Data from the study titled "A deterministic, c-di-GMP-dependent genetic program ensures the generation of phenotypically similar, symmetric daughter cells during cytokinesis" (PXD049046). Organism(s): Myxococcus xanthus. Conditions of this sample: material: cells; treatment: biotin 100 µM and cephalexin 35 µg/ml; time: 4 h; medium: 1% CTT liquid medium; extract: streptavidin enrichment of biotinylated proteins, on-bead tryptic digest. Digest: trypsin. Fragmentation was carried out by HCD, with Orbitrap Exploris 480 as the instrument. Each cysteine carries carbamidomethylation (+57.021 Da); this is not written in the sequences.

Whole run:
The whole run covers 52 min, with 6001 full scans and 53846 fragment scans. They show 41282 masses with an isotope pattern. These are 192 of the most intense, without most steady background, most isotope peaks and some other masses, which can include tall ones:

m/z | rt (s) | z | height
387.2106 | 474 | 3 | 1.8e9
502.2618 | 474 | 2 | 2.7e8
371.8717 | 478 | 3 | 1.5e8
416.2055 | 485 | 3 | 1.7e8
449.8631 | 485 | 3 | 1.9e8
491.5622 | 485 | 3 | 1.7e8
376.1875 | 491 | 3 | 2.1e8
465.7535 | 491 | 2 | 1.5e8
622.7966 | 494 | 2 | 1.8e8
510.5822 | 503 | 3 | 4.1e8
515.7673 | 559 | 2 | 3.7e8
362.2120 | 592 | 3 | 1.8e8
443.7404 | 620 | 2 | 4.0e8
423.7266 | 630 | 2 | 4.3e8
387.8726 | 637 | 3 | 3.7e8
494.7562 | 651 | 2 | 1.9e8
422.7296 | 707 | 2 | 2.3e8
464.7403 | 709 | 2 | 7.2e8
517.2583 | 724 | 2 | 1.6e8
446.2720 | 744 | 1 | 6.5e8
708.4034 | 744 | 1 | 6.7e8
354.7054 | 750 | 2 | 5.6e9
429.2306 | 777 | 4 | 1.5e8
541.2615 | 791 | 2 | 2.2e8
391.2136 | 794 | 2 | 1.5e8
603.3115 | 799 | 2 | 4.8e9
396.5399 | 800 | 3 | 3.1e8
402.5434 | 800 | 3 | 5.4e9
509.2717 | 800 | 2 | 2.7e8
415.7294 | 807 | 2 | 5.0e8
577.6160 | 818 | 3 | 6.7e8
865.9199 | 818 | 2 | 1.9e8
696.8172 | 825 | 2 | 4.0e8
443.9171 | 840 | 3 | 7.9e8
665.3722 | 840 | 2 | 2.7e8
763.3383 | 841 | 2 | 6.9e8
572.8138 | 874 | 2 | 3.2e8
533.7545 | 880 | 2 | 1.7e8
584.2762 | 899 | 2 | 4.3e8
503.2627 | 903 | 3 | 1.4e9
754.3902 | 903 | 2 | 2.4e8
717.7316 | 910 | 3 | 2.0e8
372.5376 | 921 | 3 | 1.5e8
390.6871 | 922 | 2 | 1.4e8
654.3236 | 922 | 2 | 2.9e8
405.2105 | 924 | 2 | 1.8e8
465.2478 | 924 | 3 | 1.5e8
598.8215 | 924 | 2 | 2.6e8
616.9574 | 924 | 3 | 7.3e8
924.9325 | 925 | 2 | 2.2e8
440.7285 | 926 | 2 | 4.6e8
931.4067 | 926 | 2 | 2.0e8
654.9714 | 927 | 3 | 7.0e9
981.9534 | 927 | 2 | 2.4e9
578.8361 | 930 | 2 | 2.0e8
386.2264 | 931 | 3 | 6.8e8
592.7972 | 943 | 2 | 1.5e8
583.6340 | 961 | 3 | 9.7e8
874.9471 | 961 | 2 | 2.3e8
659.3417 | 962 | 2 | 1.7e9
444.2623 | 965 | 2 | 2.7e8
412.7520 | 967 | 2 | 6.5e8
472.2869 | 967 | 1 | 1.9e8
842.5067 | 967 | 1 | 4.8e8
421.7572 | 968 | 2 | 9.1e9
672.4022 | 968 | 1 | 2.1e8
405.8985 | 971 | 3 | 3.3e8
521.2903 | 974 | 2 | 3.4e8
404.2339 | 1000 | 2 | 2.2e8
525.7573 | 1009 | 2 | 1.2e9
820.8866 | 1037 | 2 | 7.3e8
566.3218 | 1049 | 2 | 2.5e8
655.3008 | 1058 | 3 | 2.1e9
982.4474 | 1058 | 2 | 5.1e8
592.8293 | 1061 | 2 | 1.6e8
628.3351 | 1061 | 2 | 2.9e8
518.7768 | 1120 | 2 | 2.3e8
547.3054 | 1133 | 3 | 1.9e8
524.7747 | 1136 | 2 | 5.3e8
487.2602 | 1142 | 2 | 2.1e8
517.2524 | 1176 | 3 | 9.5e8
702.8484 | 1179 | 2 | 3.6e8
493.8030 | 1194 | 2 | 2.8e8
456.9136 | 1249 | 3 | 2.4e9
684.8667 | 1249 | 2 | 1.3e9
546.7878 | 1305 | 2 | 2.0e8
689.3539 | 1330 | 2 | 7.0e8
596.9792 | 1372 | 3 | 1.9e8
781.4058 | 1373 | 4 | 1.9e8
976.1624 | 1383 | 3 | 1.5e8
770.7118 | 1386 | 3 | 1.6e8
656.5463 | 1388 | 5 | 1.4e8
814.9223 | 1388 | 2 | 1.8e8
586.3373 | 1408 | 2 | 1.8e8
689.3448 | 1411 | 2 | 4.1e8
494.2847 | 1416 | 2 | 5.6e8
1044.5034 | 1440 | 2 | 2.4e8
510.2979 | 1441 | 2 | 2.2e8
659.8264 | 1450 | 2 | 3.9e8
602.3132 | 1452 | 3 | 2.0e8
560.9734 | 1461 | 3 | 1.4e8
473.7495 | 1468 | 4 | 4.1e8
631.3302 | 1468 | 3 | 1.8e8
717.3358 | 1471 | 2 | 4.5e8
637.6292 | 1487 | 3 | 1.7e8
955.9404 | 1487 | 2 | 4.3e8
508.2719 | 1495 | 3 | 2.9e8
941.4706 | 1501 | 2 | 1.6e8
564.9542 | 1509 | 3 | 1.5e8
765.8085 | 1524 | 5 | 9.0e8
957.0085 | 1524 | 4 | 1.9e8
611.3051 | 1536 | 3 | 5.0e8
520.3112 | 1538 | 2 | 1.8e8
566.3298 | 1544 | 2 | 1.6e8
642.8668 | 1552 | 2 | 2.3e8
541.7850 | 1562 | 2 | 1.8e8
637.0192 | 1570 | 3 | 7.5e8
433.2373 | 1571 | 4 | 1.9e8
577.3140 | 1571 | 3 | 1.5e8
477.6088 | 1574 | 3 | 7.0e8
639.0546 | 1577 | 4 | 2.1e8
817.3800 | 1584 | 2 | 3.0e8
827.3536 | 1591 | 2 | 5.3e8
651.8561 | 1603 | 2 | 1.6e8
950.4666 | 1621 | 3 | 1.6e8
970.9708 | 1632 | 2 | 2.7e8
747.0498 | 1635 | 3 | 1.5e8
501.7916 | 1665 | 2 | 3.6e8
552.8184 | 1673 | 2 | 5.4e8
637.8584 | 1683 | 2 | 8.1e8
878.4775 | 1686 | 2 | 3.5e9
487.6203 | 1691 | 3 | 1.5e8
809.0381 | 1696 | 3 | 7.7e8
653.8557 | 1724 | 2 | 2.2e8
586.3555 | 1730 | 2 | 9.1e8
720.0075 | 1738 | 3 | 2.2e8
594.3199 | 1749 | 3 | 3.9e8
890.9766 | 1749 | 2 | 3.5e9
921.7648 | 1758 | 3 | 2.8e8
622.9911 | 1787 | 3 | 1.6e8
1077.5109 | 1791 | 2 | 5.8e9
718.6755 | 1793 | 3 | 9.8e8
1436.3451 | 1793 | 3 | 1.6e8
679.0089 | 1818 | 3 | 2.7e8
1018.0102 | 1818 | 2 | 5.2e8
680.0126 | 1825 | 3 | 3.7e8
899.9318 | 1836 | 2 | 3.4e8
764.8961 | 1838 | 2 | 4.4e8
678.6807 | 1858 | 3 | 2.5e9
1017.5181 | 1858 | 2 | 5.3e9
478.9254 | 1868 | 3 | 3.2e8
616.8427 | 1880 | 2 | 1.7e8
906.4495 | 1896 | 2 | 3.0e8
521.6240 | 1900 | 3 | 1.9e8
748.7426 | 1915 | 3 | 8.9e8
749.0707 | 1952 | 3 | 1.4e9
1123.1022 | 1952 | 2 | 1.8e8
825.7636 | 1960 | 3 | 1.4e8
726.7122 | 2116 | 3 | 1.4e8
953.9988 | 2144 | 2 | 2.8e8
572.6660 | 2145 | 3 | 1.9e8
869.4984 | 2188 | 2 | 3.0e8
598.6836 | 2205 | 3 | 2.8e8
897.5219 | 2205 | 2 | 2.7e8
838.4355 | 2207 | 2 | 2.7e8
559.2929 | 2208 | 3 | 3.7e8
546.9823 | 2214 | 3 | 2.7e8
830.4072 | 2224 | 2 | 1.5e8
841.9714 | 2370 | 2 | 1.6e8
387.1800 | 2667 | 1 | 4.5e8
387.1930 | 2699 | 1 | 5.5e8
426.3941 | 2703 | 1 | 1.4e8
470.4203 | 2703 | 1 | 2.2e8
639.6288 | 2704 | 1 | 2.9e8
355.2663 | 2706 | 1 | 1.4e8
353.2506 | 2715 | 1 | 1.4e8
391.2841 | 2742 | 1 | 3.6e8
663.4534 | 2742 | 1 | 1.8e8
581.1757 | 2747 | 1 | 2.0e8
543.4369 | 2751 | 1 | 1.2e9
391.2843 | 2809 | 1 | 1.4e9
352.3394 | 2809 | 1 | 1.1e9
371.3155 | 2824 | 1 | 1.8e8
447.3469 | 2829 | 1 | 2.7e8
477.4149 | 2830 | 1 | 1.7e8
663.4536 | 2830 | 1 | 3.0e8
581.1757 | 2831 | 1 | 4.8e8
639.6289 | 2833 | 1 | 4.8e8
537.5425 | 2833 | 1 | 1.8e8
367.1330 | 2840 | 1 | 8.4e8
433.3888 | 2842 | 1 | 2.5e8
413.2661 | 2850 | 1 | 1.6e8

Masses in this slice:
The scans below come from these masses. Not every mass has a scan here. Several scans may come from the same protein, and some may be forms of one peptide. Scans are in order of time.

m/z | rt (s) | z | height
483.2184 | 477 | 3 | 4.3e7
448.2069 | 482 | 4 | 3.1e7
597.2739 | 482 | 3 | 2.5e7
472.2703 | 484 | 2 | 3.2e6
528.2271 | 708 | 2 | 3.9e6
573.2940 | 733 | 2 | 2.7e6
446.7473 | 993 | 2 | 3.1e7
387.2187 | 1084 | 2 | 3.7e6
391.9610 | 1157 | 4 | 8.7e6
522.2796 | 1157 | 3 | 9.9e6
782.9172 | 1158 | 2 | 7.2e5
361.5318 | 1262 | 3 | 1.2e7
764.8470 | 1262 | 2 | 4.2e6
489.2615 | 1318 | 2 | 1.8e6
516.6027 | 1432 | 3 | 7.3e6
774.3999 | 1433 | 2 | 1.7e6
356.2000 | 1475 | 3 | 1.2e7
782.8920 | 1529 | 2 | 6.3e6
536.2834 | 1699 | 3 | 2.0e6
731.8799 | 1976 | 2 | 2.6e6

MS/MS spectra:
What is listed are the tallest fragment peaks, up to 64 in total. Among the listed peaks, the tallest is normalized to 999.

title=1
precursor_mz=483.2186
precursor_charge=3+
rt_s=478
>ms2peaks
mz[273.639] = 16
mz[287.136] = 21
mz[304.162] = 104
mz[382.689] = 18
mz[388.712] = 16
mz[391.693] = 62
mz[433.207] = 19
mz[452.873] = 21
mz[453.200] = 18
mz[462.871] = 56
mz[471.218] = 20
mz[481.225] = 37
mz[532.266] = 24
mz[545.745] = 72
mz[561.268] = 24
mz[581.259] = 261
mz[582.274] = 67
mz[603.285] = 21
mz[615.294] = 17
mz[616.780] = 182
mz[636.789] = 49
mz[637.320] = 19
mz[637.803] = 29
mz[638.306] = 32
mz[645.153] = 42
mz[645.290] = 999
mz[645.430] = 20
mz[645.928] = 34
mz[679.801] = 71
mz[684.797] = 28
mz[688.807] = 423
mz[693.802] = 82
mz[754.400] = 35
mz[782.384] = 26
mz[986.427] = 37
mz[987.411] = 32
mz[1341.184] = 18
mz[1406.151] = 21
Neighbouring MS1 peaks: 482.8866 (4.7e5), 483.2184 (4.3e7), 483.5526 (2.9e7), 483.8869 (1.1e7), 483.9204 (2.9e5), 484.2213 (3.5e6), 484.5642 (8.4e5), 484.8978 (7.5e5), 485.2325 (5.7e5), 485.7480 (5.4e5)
Rank 1: ASGAAERDEQEER - very strong
Source protein: Small ribosomal subunit protein uS2 (rpsB, Q1D1H9)
Matched peaks:
  287.14 b4
  304.16 y2
  433.21 y3
  481.23 y7++
  545.75 y8++
  561.27 y4
  581.26 y9++
  616.78 y10++
  645.29 y11++
  679.80 y12-H2O++
  688.81 y12++

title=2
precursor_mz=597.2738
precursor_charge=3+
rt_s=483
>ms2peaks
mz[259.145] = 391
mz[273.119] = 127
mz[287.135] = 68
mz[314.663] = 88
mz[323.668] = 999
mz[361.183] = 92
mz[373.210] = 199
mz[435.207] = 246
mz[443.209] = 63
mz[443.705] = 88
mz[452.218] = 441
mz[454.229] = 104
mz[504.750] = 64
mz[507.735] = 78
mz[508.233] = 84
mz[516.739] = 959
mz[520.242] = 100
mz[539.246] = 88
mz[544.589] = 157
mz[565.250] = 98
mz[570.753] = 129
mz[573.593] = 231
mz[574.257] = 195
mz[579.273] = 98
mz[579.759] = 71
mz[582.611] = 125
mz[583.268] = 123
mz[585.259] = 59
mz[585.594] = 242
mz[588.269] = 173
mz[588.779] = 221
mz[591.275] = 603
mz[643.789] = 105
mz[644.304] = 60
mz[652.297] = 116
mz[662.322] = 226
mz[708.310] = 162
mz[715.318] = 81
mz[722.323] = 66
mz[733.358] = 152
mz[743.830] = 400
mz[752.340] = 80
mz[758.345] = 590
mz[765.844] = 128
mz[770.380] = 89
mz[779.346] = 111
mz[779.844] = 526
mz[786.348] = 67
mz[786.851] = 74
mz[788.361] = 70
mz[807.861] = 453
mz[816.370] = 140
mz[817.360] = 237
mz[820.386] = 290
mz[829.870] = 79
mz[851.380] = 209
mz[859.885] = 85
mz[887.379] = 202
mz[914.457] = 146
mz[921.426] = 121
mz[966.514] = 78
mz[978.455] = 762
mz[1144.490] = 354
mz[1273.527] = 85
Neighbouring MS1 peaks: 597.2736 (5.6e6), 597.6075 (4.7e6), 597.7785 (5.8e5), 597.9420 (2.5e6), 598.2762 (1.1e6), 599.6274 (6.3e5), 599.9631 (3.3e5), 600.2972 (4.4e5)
Relative to scan 1, this peptide measures about 342.17 Da heavier. Recurring here: that scan's b4. Shifted by that mass, divided by the ion's charge: that scan's y7++ to 652.30 (y10++ here), y9++ to 752.34 (y12++ here), y11++ to 816.37 (y14++ here), y12++ to 859.89 (y15++ here).
Rank 1: ASGAAERDEQEEREGR - very strong
Source protein: Small ribosomal subunit protein uS2 (rpsB, Q1D1H9)
Matched peaks:
  259.15 y4++
  287.14 b4
  314.66 y5-H2O++
  323.67 y5++
  361.18 y3
  443.21 y7-H2O++
  443.71 y7-NH3++
  452.22 y7++
  507.74 y8-H2O++
  508.23 b10++
  516.74 y8++
  565.25 y9-H2O++
  573.59 y15+++
  574.26 y9++
  591.28 prec-H2O+++
  643.79 y10-NH3++
  652.30 y10++
  708.31 y11-NH3++
  715.32 b13++
  743.83 y12-NH3++
  752.34 y12++
  758.35 b8
  779.35 y13-NH3++
  779.84 b14++
  807.86 y14-NH3++
  816.37 y14++
  851.38 y15-NH3++
  859.89 y15++
  887.38 b9
  1144.49 b11
  1273.53 b12

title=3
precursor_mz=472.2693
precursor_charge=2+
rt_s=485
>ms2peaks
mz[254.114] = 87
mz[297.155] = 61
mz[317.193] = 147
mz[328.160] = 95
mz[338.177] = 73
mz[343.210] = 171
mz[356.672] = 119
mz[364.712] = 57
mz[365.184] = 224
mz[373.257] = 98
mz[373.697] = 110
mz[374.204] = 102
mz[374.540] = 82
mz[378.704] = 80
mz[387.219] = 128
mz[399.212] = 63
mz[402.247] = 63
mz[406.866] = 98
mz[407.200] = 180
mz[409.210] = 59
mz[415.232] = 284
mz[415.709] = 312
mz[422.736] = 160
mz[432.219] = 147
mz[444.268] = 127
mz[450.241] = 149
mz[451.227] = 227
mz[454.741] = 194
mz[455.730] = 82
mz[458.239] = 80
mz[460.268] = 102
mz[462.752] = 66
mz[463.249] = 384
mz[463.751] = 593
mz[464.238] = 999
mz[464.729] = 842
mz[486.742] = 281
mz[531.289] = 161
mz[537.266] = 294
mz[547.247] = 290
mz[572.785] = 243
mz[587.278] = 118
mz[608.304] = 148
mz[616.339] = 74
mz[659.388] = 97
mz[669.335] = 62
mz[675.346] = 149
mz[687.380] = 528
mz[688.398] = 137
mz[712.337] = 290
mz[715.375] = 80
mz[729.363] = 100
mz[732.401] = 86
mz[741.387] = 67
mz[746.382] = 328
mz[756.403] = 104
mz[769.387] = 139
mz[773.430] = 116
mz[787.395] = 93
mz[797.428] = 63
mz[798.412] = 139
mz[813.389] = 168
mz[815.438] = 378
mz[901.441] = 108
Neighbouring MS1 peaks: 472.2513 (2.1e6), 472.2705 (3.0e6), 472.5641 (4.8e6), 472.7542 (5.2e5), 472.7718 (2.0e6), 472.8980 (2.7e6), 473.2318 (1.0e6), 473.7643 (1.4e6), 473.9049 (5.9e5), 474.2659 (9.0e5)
Rank 1: KQAQDVVR - strong
Source protein: Small ribosomal subunit protein uS2 (rpsB, Q1D1H9)
Matched peaks:
  373.26 y3
  399.21 y7-H2O++
  463.75 prec-NH3++
  616.34 y5
  687.38 y6
  797.43 y7-H2O
  798.41 y7-NH3
  815.44 y7

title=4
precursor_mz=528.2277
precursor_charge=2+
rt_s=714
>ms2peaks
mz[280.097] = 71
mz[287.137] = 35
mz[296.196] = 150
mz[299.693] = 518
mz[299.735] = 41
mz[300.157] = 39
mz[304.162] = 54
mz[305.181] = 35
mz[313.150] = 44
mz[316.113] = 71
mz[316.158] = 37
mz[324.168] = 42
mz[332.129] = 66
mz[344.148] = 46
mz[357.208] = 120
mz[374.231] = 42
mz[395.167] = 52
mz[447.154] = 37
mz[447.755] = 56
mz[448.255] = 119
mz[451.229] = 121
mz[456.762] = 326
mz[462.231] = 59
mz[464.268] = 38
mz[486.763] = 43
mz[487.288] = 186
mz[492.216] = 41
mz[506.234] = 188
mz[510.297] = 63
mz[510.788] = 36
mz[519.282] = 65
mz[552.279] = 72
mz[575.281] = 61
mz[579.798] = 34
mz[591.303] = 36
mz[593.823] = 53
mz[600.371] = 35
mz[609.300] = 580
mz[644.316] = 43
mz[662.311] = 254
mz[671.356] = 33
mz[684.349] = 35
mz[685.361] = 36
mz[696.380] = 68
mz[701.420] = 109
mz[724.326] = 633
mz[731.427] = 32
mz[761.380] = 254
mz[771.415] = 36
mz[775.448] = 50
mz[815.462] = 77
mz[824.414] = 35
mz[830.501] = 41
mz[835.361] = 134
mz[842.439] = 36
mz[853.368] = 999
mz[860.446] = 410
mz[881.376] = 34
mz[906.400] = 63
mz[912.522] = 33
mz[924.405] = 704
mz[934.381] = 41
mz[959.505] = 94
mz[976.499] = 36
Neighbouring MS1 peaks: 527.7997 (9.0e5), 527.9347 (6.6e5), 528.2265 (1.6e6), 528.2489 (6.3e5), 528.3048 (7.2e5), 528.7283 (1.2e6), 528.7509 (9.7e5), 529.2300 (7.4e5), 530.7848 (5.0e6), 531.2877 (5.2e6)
Rank 1: MAEDGTFER - very strong
Source protein: Small ribosomal subunit protein uS2 (rpsB, Q1D1H9)
Matched peaks:
  287.14 y2-NH3
  304.16 y2
  316.11 int AED
  332.13 b3
  447.15 b4
  451.23 y3
  552.28 y4
  609.30 y5
  724.33 y6
  835.36 y7-H2O
  853.37 y7
  906.40 y8-H2O
  924.41 y8

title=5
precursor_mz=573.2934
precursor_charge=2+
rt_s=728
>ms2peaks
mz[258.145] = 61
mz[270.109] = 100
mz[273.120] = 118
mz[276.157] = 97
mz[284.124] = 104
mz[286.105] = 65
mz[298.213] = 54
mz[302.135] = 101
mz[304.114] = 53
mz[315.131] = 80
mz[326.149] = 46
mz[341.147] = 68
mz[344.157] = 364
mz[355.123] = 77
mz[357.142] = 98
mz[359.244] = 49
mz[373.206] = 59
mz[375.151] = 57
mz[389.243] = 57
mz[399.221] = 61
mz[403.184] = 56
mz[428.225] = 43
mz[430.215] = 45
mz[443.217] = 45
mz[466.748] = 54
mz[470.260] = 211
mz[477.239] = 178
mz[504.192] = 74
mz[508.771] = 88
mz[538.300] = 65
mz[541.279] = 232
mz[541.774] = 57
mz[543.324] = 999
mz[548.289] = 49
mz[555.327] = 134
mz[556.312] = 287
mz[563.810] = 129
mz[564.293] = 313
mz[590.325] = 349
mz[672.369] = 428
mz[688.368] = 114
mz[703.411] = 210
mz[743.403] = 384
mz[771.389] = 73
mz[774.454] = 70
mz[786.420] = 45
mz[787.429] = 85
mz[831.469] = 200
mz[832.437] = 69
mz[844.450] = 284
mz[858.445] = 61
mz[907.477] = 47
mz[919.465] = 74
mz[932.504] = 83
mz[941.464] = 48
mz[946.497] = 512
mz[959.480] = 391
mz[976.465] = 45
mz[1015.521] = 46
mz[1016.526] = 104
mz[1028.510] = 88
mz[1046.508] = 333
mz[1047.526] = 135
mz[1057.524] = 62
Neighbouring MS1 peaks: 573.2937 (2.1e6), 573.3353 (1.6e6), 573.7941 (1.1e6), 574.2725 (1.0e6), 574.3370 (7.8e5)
Rank 1: VSDTAEPSALR - very strong
Source protein: 3'(2'),5-bisphosphonucleoside 3'(2')-phosphohydrolase (BHS09_11360, A0AAE6FYW8)
Matched peaks:
  284.12 b3-H2O
  286.11 int SDT-H2O
  302.14 b3
  304.11 int SDT
  359.24 y3
  375.15 int SDTA
  403.18 b4
  543.32 y5
  564.29 prec-H2O++
  672.37 y6
  743.40 y7
  844.45 y8
  941.46 y9-H2O
  959.48 y9
  1028.51 y10-H2O
  1046.51 y10

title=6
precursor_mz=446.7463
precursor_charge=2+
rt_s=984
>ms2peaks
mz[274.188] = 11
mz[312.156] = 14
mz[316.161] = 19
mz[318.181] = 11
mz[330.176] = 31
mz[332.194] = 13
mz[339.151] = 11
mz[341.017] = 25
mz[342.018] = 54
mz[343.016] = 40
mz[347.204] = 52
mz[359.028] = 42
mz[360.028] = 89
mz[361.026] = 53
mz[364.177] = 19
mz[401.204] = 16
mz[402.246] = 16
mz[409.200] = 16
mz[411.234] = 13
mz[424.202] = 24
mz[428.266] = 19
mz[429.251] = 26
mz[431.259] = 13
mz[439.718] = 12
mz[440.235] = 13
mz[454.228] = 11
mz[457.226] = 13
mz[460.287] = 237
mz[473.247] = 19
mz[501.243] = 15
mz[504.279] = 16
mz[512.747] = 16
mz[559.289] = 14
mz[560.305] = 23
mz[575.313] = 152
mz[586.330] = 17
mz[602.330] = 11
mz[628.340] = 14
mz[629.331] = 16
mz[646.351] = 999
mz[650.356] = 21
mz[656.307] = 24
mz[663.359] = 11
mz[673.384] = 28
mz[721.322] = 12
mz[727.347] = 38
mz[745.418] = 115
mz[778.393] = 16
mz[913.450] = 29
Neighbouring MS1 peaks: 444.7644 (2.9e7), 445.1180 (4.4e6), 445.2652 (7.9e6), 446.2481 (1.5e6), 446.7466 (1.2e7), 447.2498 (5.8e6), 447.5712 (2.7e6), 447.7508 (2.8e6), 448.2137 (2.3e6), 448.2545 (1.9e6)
Rank 1: FVADITAR - very strong
Source protein: Small ribosomal subunit protein uS2 (rpsB, Q1D1H9)
Matched peaks:
  318.18 b3
  330.18 y3-NH3
  347.20 y3
  401.20 int ADIT
  460.29 y4
  575.31 y5
  628.34 y6-H2O
  629.33 b6-H2O
  646.35 y6
  745.42 y7
Further peaks fit a co-eluting peptide: ALLESVASEHGAR (3+, m/z 447.23): y4 440.24, y6 656.31, y7 727.35, y9 913.45

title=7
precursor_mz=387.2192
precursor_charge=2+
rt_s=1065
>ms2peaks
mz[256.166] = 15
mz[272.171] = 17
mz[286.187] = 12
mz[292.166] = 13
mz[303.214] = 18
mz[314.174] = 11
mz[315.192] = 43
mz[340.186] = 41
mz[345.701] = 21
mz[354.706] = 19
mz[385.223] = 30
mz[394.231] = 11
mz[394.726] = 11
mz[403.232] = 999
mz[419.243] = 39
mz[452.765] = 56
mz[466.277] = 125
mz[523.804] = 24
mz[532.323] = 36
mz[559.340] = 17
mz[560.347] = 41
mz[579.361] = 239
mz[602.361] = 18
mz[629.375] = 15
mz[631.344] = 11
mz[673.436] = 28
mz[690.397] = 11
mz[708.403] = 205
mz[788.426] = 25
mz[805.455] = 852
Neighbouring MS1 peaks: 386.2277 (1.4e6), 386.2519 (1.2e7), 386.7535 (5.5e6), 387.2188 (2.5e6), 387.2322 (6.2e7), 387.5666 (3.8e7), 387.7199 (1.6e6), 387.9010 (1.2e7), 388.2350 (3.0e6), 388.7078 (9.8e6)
Rank 1: SGPLFPR - strong
Source protein: Cytochrome C (BHS09_30410, A0AAE6G528)
Matched peaks:
  272.17 y2
  315.19 y5++
  419.24 y3
  532.32 y4
  629.38 y5
Further peaks fit a co-eluting peptide: IAAVPEIYKR (3+, m/z 387.23): b3 256.17, y2 303.21, y3 466.28, y4 579.36, y5 708.40, y6 805.46

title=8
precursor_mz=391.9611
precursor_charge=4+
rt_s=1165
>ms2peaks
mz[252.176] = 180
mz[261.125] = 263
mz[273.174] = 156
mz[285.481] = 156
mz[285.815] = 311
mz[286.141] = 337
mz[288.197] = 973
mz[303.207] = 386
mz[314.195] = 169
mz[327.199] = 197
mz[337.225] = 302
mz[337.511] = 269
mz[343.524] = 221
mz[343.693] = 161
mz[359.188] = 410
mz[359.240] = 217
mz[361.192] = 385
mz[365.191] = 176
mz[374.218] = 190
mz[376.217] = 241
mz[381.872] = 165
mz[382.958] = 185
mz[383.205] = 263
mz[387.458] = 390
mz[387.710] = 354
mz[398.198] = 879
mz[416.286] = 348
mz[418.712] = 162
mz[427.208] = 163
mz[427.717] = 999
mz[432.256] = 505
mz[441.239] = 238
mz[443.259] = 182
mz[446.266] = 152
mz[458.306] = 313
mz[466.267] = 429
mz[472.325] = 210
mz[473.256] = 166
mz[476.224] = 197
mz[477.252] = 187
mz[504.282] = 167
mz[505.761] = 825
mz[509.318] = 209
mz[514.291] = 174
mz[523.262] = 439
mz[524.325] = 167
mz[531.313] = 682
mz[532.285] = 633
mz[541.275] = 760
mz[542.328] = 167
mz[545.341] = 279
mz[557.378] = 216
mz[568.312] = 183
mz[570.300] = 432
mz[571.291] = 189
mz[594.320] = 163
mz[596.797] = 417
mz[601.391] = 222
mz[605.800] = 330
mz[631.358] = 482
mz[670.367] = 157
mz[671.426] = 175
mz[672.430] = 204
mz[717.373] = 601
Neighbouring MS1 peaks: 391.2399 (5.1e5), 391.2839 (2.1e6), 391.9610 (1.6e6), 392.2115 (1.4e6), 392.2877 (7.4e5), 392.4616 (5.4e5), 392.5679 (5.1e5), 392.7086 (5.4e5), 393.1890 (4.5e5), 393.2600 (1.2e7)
Rank 1: QLLEAGVHFGHQTK - very strong
Source protein: Small ribosomal subunit protein uS2 (rpsB, Q1D1H9)
Matched peaks:
  285.48 y7+++
  337.23 b3-H2O
  337.51 y9+++
  359.19 y6++
  361.19 y10+++
  365.19 int AGVH
  376.22 y3
  387.46 prec-H2O++++
  387.71 prec-NH3++++
  418.71 y7-H2O++
  427.72 y7++
  466.27 b4-H2O
  477.25 y8++
  505.76 y9++
  541.28 y10++
  570.30 y5
  594.32 b6-H2O
  596.80 y11-H2O++
  605.80 y11++
  717.37 y6
Further peaks fit a co-eluting peptide: FRVEVLEKR (3+, m/z 392.57): y3 432.26, b4 532.29, y4 545.34, b5 631.36

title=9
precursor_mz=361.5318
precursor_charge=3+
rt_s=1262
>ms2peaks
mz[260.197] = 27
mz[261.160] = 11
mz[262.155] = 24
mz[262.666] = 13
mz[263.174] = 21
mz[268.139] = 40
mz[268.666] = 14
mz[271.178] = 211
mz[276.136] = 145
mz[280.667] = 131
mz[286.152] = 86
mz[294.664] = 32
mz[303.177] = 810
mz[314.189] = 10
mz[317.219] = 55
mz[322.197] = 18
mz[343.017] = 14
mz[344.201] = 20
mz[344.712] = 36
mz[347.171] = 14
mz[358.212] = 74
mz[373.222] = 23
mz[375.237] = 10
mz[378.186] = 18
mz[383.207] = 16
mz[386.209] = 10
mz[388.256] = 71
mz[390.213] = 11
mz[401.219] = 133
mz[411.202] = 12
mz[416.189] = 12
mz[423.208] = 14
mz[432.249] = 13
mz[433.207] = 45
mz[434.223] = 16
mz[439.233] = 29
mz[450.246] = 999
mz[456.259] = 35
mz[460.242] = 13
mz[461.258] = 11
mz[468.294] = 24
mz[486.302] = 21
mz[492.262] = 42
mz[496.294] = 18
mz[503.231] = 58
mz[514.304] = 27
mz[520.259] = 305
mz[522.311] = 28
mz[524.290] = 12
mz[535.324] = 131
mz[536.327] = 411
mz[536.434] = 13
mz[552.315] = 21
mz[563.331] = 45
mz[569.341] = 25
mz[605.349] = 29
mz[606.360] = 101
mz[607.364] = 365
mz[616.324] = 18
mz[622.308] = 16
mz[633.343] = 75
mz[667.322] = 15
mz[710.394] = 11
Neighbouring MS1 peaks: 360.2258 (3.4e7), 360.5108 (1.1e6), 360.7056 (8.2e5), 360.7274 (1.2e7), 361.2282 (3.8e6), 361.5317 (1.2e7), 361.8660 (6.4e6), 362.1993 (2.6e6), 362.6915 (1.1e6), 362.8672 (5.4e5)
Rank 1: M(+15.99)KPFIFGAR - very strong
Source protein: Small ribosomal subunit protein uS2 (rpsB, Q1D1H9)
Matched peaks:
  261.16 int FI
  276.14 b2
  286.15 y3-NH3
  303.18 y3
  358.21 int PFI
  373.22 int KPF
  450.25 y4
  456.26 b4-CH4SO
  492.26 a4
  503.23 b4-NH3
  520.26 b4
  563.33 y5
  569.34 b5-CH4SO
  605.35 a5
  633.34 b5
  710.39 y6
Further peaks fit a co-eluting peptide: LAFAGLK (2+, m/z 360.23): y2 260.20, y3 317.22, y4 388.26, y5 535.32, y6 606.36

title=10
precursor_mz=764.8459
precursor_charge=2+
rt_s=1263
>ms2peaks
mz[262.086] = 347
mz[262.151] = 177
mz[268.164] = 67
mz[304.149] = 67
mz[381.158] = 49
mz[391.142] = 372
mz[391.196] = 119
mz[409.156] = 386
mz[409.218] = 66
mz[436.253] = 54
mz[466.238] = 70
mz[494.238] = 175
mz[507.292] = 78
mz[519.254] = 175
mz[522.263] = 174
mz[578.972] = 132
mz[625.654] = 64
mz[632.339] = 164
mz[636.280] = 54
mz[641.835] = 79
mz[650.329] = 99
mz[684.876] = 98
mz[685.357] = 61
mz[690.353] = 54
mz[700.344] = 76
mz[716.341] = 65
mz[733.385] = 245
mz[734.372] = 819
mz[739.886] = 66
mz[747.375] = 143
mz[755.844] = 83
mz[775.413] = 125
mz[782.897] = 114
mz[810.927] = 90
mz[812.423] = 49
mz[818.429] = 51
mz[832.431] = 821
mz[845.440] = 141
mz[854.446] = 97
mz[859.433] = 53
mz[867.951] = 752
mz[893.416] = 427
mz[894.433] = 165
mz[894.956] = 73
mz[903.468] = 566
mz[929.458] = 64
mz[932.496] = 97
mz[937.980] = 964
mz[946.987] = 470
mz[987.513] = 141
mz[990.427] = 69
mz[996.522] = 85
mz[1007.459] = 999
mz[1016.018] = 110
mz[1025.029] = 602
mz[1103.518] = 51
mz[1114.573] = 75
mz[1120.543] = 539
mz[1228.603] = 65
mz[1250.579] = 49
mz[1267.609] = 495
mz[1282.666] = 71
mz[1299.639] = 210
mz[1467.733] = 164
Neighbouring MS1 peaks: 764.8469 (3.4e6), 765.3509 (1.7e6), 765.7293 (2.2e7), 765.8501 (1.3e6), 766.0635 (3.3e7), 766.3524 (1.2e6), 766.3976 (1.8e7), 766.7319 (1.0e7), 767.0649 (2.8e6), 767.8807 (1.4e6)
Rank 1: CTFLNCTLQESR - very strong
Source protein: Pentapeptide repeat-containing protein (BHS09_18190, A0AAE6KT12)
Matched peaks:
  262.09 b2
  262.15 y2
  381.16 a3
  391.14 b3-H2O
  391.20 y3
  409.16 b3
  519.25 y4
  632.34 y5
  636.28 b5
  733.39 y6
  755.84 prec-H2O++
  893.42 y7
  990.43 y8-NH3
  1007.46 y8
  1103.52 y9-NH3
  1120.54 y9
  1250.58 y10-NH3
  1267.61 y10

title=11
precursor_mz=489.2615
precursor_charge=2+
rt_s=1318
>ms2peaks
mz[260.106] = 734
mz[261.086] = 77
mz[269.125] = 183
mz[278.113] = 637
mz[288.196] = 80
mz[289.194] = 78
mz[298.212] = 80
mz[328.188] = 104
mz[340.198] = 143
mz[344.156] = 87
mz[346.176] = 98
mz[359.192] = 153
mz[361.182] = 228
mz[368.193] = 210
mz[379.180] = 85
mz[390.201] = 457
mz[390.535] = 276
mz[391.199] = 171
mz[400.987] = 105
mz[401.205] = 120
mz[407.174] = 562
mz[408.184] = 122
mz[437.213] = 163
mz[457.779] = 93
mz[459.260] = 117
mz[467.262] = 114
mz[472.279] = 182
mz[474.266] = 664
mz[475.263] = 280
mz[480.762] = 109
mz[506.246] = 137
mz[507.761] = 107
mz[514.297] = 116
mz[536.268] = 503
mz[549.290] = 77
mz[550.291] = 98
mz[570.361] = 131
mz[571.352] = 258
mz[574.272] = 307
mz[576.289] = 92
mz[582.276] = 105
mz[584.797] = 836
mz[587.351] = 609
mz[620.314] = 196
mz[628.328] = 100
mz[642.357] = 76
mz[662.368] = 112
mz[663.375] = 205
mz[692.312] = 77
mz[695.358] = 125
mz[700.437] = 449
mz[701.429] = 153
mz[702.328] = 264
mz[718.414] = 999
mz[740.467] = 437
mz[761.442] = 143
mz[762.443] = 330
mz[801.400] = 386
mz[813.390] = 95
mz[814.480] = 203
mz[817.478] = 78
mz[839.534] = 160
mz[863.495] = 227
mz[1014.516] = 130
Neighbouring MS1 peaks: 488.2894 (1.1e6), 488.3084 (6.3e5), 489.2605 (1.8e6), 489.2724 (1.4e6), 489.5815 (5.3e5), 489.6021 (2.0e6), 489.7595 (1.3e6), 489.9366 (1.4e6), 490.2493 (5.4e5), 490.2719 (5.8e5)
Rank 1: CVFVIDPK - very strong
Source protein: Small ribosomal subunit protein uS2 (rpsB, Q1D1H9)
Matched peaks:
  260.11 b2
  328.19 int VID
  359.19 y3
  379.18 a3
  407.17 b3
  472.28 y4
  506.25 b4
  571.35 y5
  718.41 y6
  813.39 b7-H2O
  817.48 y7
Further peaks fit a co-eluting peptide: LLAPGGGVVQHFDR (3+, m/z 489.27): b3 298.21, y3 437.21, y4 574.27, y5 702.33, y6 801.40, y9 1014.52

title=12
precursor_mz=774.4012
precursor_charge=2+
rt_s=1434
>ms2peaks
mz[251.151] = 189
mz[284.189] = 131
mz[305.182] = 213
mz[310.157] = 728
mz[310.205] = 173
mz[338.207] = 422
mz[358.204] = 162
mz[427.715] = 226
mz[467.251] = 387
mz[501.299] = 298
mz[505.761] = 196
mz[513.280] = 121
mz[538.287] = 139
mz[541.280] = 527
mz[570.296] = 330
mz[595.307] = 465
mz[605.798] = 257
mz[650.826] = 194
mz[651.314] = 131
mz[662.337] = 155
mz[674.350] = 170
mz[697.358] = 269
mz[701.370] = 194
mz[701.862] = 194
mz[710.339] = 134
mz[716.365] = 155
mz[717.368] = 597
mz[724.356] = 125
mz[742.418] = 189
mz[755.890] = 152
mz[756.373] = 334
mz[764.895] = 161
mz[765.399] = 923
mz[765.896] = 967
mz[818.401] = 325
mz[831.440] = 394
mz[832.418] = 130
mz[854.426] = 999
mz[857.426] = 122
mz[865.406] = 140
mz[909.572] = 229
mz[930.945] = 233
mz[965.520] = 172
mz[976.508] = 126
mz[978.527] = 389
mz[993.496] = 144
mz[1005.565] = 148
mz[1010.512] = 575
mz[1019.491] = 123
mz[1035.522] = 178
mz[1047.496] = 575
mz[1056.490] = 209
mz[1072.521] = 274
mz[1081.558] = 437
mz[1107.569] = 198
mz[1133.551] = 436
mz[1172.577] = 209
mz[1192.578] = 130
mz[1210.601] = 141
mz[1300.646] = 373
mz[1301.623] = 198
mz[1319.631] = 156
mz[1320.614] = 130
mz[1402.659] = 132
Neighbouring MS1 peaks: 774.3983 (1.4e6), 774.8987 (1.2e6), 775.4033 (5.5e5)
Against scan 8, this peptide measures about 17.03 Da lighter. The peaks in common include scan 8's y5, y6, y7++, y9++, y10++ and y11++.
Rank 1: (-17.03)-QLLEAGVHFGHQTK - very strong
Source protein: Small ribosomal subunit protein uS2 (rpsB, Q1D1H9)
Matched peaks:
  338.21 b3
  358.20 y3-H2O
  427.72 y7++
  467.25 b4
  505.76 y9++
  513.28 y4
  538.29 b5
  541.28 y10++
  570.30 y5
  595.31 b6
  605.80 y11++
  650.83 b12++
  662.34 y12++
  717.37 y6
  765.40 prec-H2O++
  765.90 prec-NH3++
  831.44 b8
  854.43 y7
  993.50 y9-NH3
  1010.51 y9
  1035.52 b10
  1081.56 y10
  1172.58 b11
  1192.58 y11-H2O
  1210.60 y11
  1300.65 b12

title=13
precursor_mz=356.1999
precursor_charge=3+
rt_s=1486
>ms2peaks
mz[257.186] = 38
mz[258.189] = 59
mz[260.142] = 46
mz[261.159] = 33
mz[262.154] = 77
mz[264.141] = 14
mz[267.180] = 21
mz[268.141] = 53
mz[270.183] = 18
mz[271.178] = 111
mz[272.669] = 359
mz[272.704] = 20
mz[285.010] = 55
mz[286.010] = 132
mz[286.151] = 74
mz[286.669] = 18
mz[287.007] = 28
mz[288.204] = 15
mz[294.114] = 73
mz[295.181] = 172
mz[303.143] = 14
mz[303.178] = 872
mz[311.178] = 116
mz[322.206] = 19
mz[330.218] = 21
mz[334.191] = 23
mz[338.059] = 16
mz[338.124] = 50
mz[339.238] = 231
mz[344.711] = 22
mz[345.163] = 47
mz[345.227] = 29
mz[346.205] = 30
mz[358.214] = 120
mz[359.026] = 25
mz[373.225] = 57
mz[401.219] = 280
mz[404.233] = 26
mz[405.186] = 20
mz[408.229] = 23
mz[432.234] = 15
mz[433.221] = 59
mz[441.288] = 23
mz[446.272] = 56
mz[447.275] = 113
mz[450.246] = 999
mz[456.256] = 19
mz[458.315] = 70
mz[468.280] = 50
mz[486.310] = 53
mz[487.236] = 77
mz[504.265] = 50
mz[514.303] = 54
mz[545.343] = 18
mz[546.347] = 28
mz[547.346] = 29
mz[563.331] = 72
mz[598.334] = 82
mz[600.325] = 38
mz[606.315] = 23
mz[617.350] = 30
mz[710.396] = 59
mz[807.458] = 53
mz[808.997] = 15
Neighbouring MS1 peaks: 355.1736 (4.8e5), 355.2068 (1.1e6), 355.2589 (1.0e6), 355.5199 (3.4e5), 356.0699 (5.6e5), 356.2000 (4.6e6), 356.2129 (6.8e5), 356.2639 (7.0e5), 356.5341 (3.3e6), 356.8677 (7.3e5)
Relative to scan 9, this peptide measures about 16.00 Da lighter. Recurring here: scan 9's y3, y4, y5 and y6. Shifted by that mass: scan 9's b2 to 260.14, b4 to 504.27, b5 to 617.35.
Rank 1: MKPFIFGAR - very strong
Source protein: Small ribosomal subunit protein uS2 (rpsB, Q1D1H9)
Matched peaks:
  260.14 b2
  261.16 int FI
  286.15 y3-NH3
  303.18 y3
  358.21 int PFI
  373.23 int KPF
  404.23 y7++
  408.23 int FIF
  432.23 y4-H2O
  433.22 y4-NH3
  450.25 y4
  468.28 y8++
  486.31 int KPFI
  487.24 b4-NH3
  504.27 b4
  563.33 y5
  600.33 b5-NH3
  617.35 b5
  710.40 y6
  807.46 y7

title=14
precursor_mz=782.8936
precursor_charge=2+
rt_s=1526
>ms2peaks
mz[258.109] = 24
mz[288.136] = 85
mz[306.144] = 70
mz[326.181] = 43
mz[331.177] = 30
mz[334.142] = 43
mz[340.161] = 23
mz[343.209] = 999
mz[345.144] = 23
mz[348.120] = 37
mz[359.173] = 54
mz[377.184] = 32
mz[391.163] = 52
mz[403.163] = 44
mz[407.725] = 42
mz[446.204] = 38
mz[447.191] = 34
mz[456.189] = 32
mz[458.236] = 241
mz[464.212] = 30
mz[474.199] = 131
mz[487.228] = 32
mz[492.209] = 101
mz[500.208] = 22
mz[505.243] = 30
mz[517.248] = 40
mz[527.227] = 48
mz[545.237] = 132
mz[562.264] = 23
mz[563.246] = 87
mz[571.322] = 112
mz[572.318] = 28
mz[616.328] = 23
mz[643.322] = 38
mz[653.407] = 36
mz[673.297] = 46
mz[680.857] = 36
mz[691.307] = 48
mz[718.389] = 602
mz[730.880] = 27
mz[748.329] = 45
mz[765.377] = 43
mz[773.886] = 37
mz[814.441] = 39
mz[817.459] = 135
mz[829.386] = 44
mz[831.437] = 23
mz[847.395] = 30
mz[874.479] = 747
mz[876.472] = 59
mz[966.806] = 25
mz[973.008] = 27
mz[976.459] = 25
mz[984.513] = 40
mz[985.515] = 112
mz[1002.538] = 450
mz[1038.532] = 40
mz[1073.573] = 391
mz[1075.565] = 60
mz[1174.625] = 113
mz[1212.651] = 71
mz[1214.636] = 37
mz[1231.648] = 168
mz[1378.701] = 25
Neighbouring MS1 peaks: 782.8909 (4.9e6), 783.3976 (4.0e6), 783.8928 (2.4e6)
Rank 1: ADFGTAQGVFIDPAR - very strong
Source protein: Pentapeptide repeat-containing protein (BHS09_18190, A0AAE6KT12)
Matched peaks:
  306.14 a3
  326.18 y3-NH3
  334.14 b3
  343.21 y3
  377.18 int FGTA
  391.16 b4
  458.24 y4
  464.21 a5
  474.20 b5-H2O
  492.21 b5
  545.24 b6-H2O
  563.25 b6
  571.32 y5
  616.33 y12++
  673.30 b7-H2O
  680.86 y13-H2O++
  691.31 b7
  718.39 y6
  748.33 b8
  773.89 prec-H2O++
  817.46 y7
  829.39 b9-H2O
  847.40 b9
  874.48 y8
  976.46 b10-H2O
  985.52 y9-NH3
  1002.54 y9
  1073.57 y10
  1174.63 y11
  1231.65 y12
  1378.70 y13

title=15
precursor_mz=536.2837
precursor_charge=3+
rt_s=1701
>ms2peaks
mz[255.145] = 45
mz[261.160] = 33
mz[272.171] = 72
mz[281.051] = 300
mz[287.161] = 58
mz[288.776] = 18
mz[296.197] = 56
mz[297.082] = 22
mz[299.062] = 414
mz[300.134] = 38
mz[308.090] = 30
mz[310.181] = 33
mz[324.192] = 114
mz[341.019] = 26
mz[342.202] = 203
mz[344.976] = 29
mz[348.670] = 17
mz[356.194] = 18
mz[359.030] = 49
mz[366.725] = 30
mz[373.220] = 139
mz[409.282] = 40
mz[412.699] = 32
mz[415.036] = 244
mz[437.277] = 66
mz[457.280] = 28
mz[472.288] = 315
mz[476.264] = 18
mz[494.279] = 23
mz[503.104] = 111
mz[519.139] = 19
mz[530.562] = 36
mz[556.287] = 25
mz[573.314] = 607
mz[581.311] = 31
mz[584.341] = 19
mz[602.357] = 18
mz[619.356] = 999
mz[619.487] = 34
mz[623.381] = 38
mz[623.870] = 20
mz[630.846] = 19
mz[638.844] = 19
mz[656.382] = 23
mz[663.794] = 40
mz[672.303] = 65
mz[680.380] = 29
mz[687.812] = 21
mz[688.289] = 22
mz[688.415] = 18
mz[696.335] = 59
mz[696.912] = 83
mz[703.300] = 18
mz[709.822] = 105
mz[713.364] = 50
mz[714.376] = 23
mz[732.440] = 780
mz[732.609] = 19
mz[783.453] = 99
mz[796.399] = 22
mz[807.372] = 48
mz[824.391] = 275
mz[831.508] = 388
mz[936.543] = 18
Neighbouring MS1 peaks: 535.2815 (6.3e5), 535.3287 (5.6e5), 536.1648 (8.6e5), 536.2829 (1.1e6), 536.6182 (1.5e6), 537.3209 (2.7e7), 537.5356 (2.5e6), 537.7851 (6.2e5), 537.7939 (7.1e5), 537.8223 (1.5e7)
Rank 1: KAFFSDQPIPW(+15.99)VR - weak; else KAFFSDQPIP(+15.99)WVR - very weak
These differ only in where the modification sits.
Source protein: Cytochrome C (BHS09_30410, A0AAE6G528), if the peptide is right
Matched peaks (first sequence):
  287.16 y4++
  348.67 b6++
  412.70 b7++
  476.26 y3
  494.28 b4
  556.29 y4-NH3
  573.31 y4
  581.31 b5
  696.34 b6
  783.45 y6
  796.40 a7
  807.37 b7-NH3
  824.39 b7

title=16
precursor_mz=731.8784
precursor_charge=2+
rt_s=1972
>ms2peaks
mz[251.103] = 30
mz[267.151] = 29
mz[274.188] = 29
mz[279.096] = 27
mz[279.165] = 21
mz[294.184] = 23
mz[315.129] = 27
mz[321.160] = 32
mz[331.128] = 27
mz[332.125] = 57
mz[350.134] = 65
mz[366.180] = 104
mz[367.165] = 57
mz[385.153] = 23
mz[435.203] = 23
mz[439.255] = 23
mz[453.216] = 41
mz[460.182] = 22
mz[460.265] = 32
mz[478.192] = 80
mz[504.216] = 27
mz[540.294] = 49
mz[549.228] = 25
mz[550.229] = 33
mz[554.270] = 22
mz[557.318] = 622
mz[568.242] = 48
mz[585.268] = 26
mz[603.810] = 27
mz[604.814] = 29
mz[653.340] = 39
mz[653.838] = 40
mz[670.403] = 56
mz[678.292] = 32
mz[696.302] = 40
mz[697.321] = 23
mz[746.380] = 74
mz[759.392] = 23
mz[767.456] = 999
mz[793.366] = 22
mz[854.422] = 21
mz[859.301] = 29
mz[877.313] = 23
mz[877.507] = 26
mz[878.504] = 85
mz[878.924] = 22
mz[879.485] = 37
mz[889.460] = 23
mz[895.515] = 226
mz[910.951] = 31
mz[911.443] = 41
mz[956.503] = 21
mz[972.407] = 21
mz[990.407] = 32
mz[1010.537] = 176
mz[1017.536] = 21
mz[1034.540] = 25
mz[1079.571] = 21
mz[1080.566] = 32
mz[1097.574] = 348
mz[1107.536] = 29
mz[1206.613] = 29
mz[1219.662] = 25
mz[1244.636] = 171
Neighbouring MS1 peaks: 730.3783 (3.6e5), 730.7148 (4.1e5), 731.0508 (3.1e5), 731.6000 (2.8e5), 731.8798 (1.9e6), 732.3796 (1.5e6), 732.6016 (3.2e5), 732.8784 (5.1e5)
Rank 1: AFFSDQPIPWVR - very strong
Source protein: Cytochrome C (BHS09_30410, A0AAE6G528)
Matched peaks:
  274.19 y2
  331.13 int SDQ
  332.13 int FSD-H2O
  350.13 int FSD
  366.18 b3
  435.20 b4-H2O
  453.22 b4
  460.27 y3
  478.19 int FSDQ
  540.29 y4-NH3
  550.23 b5-H2O
  557.32 y4
  568.24 b5
  670.40 y5
  678.29 b6-H2O
  696.30 b6
  767.46 y6
  793.37 b7
  878.50 y7-NH3
  895.52 y7
  1010.54 y8
  1079.57 y9-H2O
  1080.57 y9-NH3
  1097.57 y9
  1244.64 y10

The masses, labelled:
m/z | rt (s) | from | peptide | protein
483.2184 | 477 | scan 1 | ASGAAERDEQEER | rpsB
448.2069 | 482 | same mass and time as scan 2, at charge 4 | ASGAAERDEQEEREGR | rpsB
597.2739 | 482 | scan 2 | ASGAAERDEQEEREGR | rpsB
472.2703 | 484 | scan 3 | KQAQDVVR | rpsB
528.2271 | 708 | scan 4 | MAEDGTFER | rpsB
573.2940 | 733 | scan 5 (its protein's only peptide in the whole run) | VSDTAEPSALR | 3'(2'),5-bisphosphonucleoside 3'(2')-phosphohydrolase (A0AAE6FYW8) (rests on one peptide)
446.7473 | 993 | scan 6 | FVADITAR | rpsB
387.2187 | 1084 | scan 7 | SGPLFPR | Cytochrome C (A0AAE6G528)
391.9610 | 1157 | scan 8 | QLLEAGVHFGHQTK | rpsB
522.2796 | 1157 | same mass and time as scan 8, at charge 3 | QLLEAGVHFGHQTK | rpsB
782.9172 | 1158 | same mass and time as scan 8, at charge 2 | QLLEAGVHFGHQTK | rpsB
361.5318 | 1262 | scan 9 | M(+15.99)KPFIFGAR | rpsB
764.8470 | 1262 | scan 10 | CTFLNCTLQESR | Pentapeptide repeat-containing protein (A0AAE6KT12)
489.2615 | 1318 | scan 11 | CVFVIDPK | rpsB
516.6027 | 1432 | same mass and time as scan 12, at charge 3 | (-17.03)-QLLEAGVHFGHQTK | rpsB
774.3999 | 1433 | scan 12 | (-17.03)-QLLEAGVHFGHQTK | rpsB
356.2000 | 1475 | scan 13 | MKPFIFGAR | rpsB
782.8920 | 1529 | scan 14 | ADFGTAQGVFIDPAR | Pentapeptide repeat-containing protein (A0AAE6KT12)
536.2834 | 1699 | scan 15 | KAFFSDQPIPW(+15.99)VR (uncertain) | Cytochrome C (A0AAE6G528), if the peptide is right
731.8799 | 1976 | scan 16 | AFFSDQPIPWVR | Cytochrome C (A0AAE6G528)

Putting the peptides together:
- Scans 1, 2, 3, 4, 6, 8, 9, 11, 12 and 13: 8 peptides of Small ribosomal subunit protein uS2 (rpsB, Q1D1H9). These scans cover residues 11-24, 30-38, 59-66, 77-84, 123-131, 163-170 and 233-248 of its 312 residues.
- Scans 7 and 16: 2 peptides of Cytochrome C (BHS09_30410, A0AAE6G528). These scans cover residues 2-8 and 108-119 of its 220 residues. Scan 15 may belong here too.
- Scans 10 and 14: 2 peptides of Pentapeptide repeat-containing protein (BHS09_18190, A0AAE6KT12). These scans cover residues 35-46 and 156-170 of its 211 residues.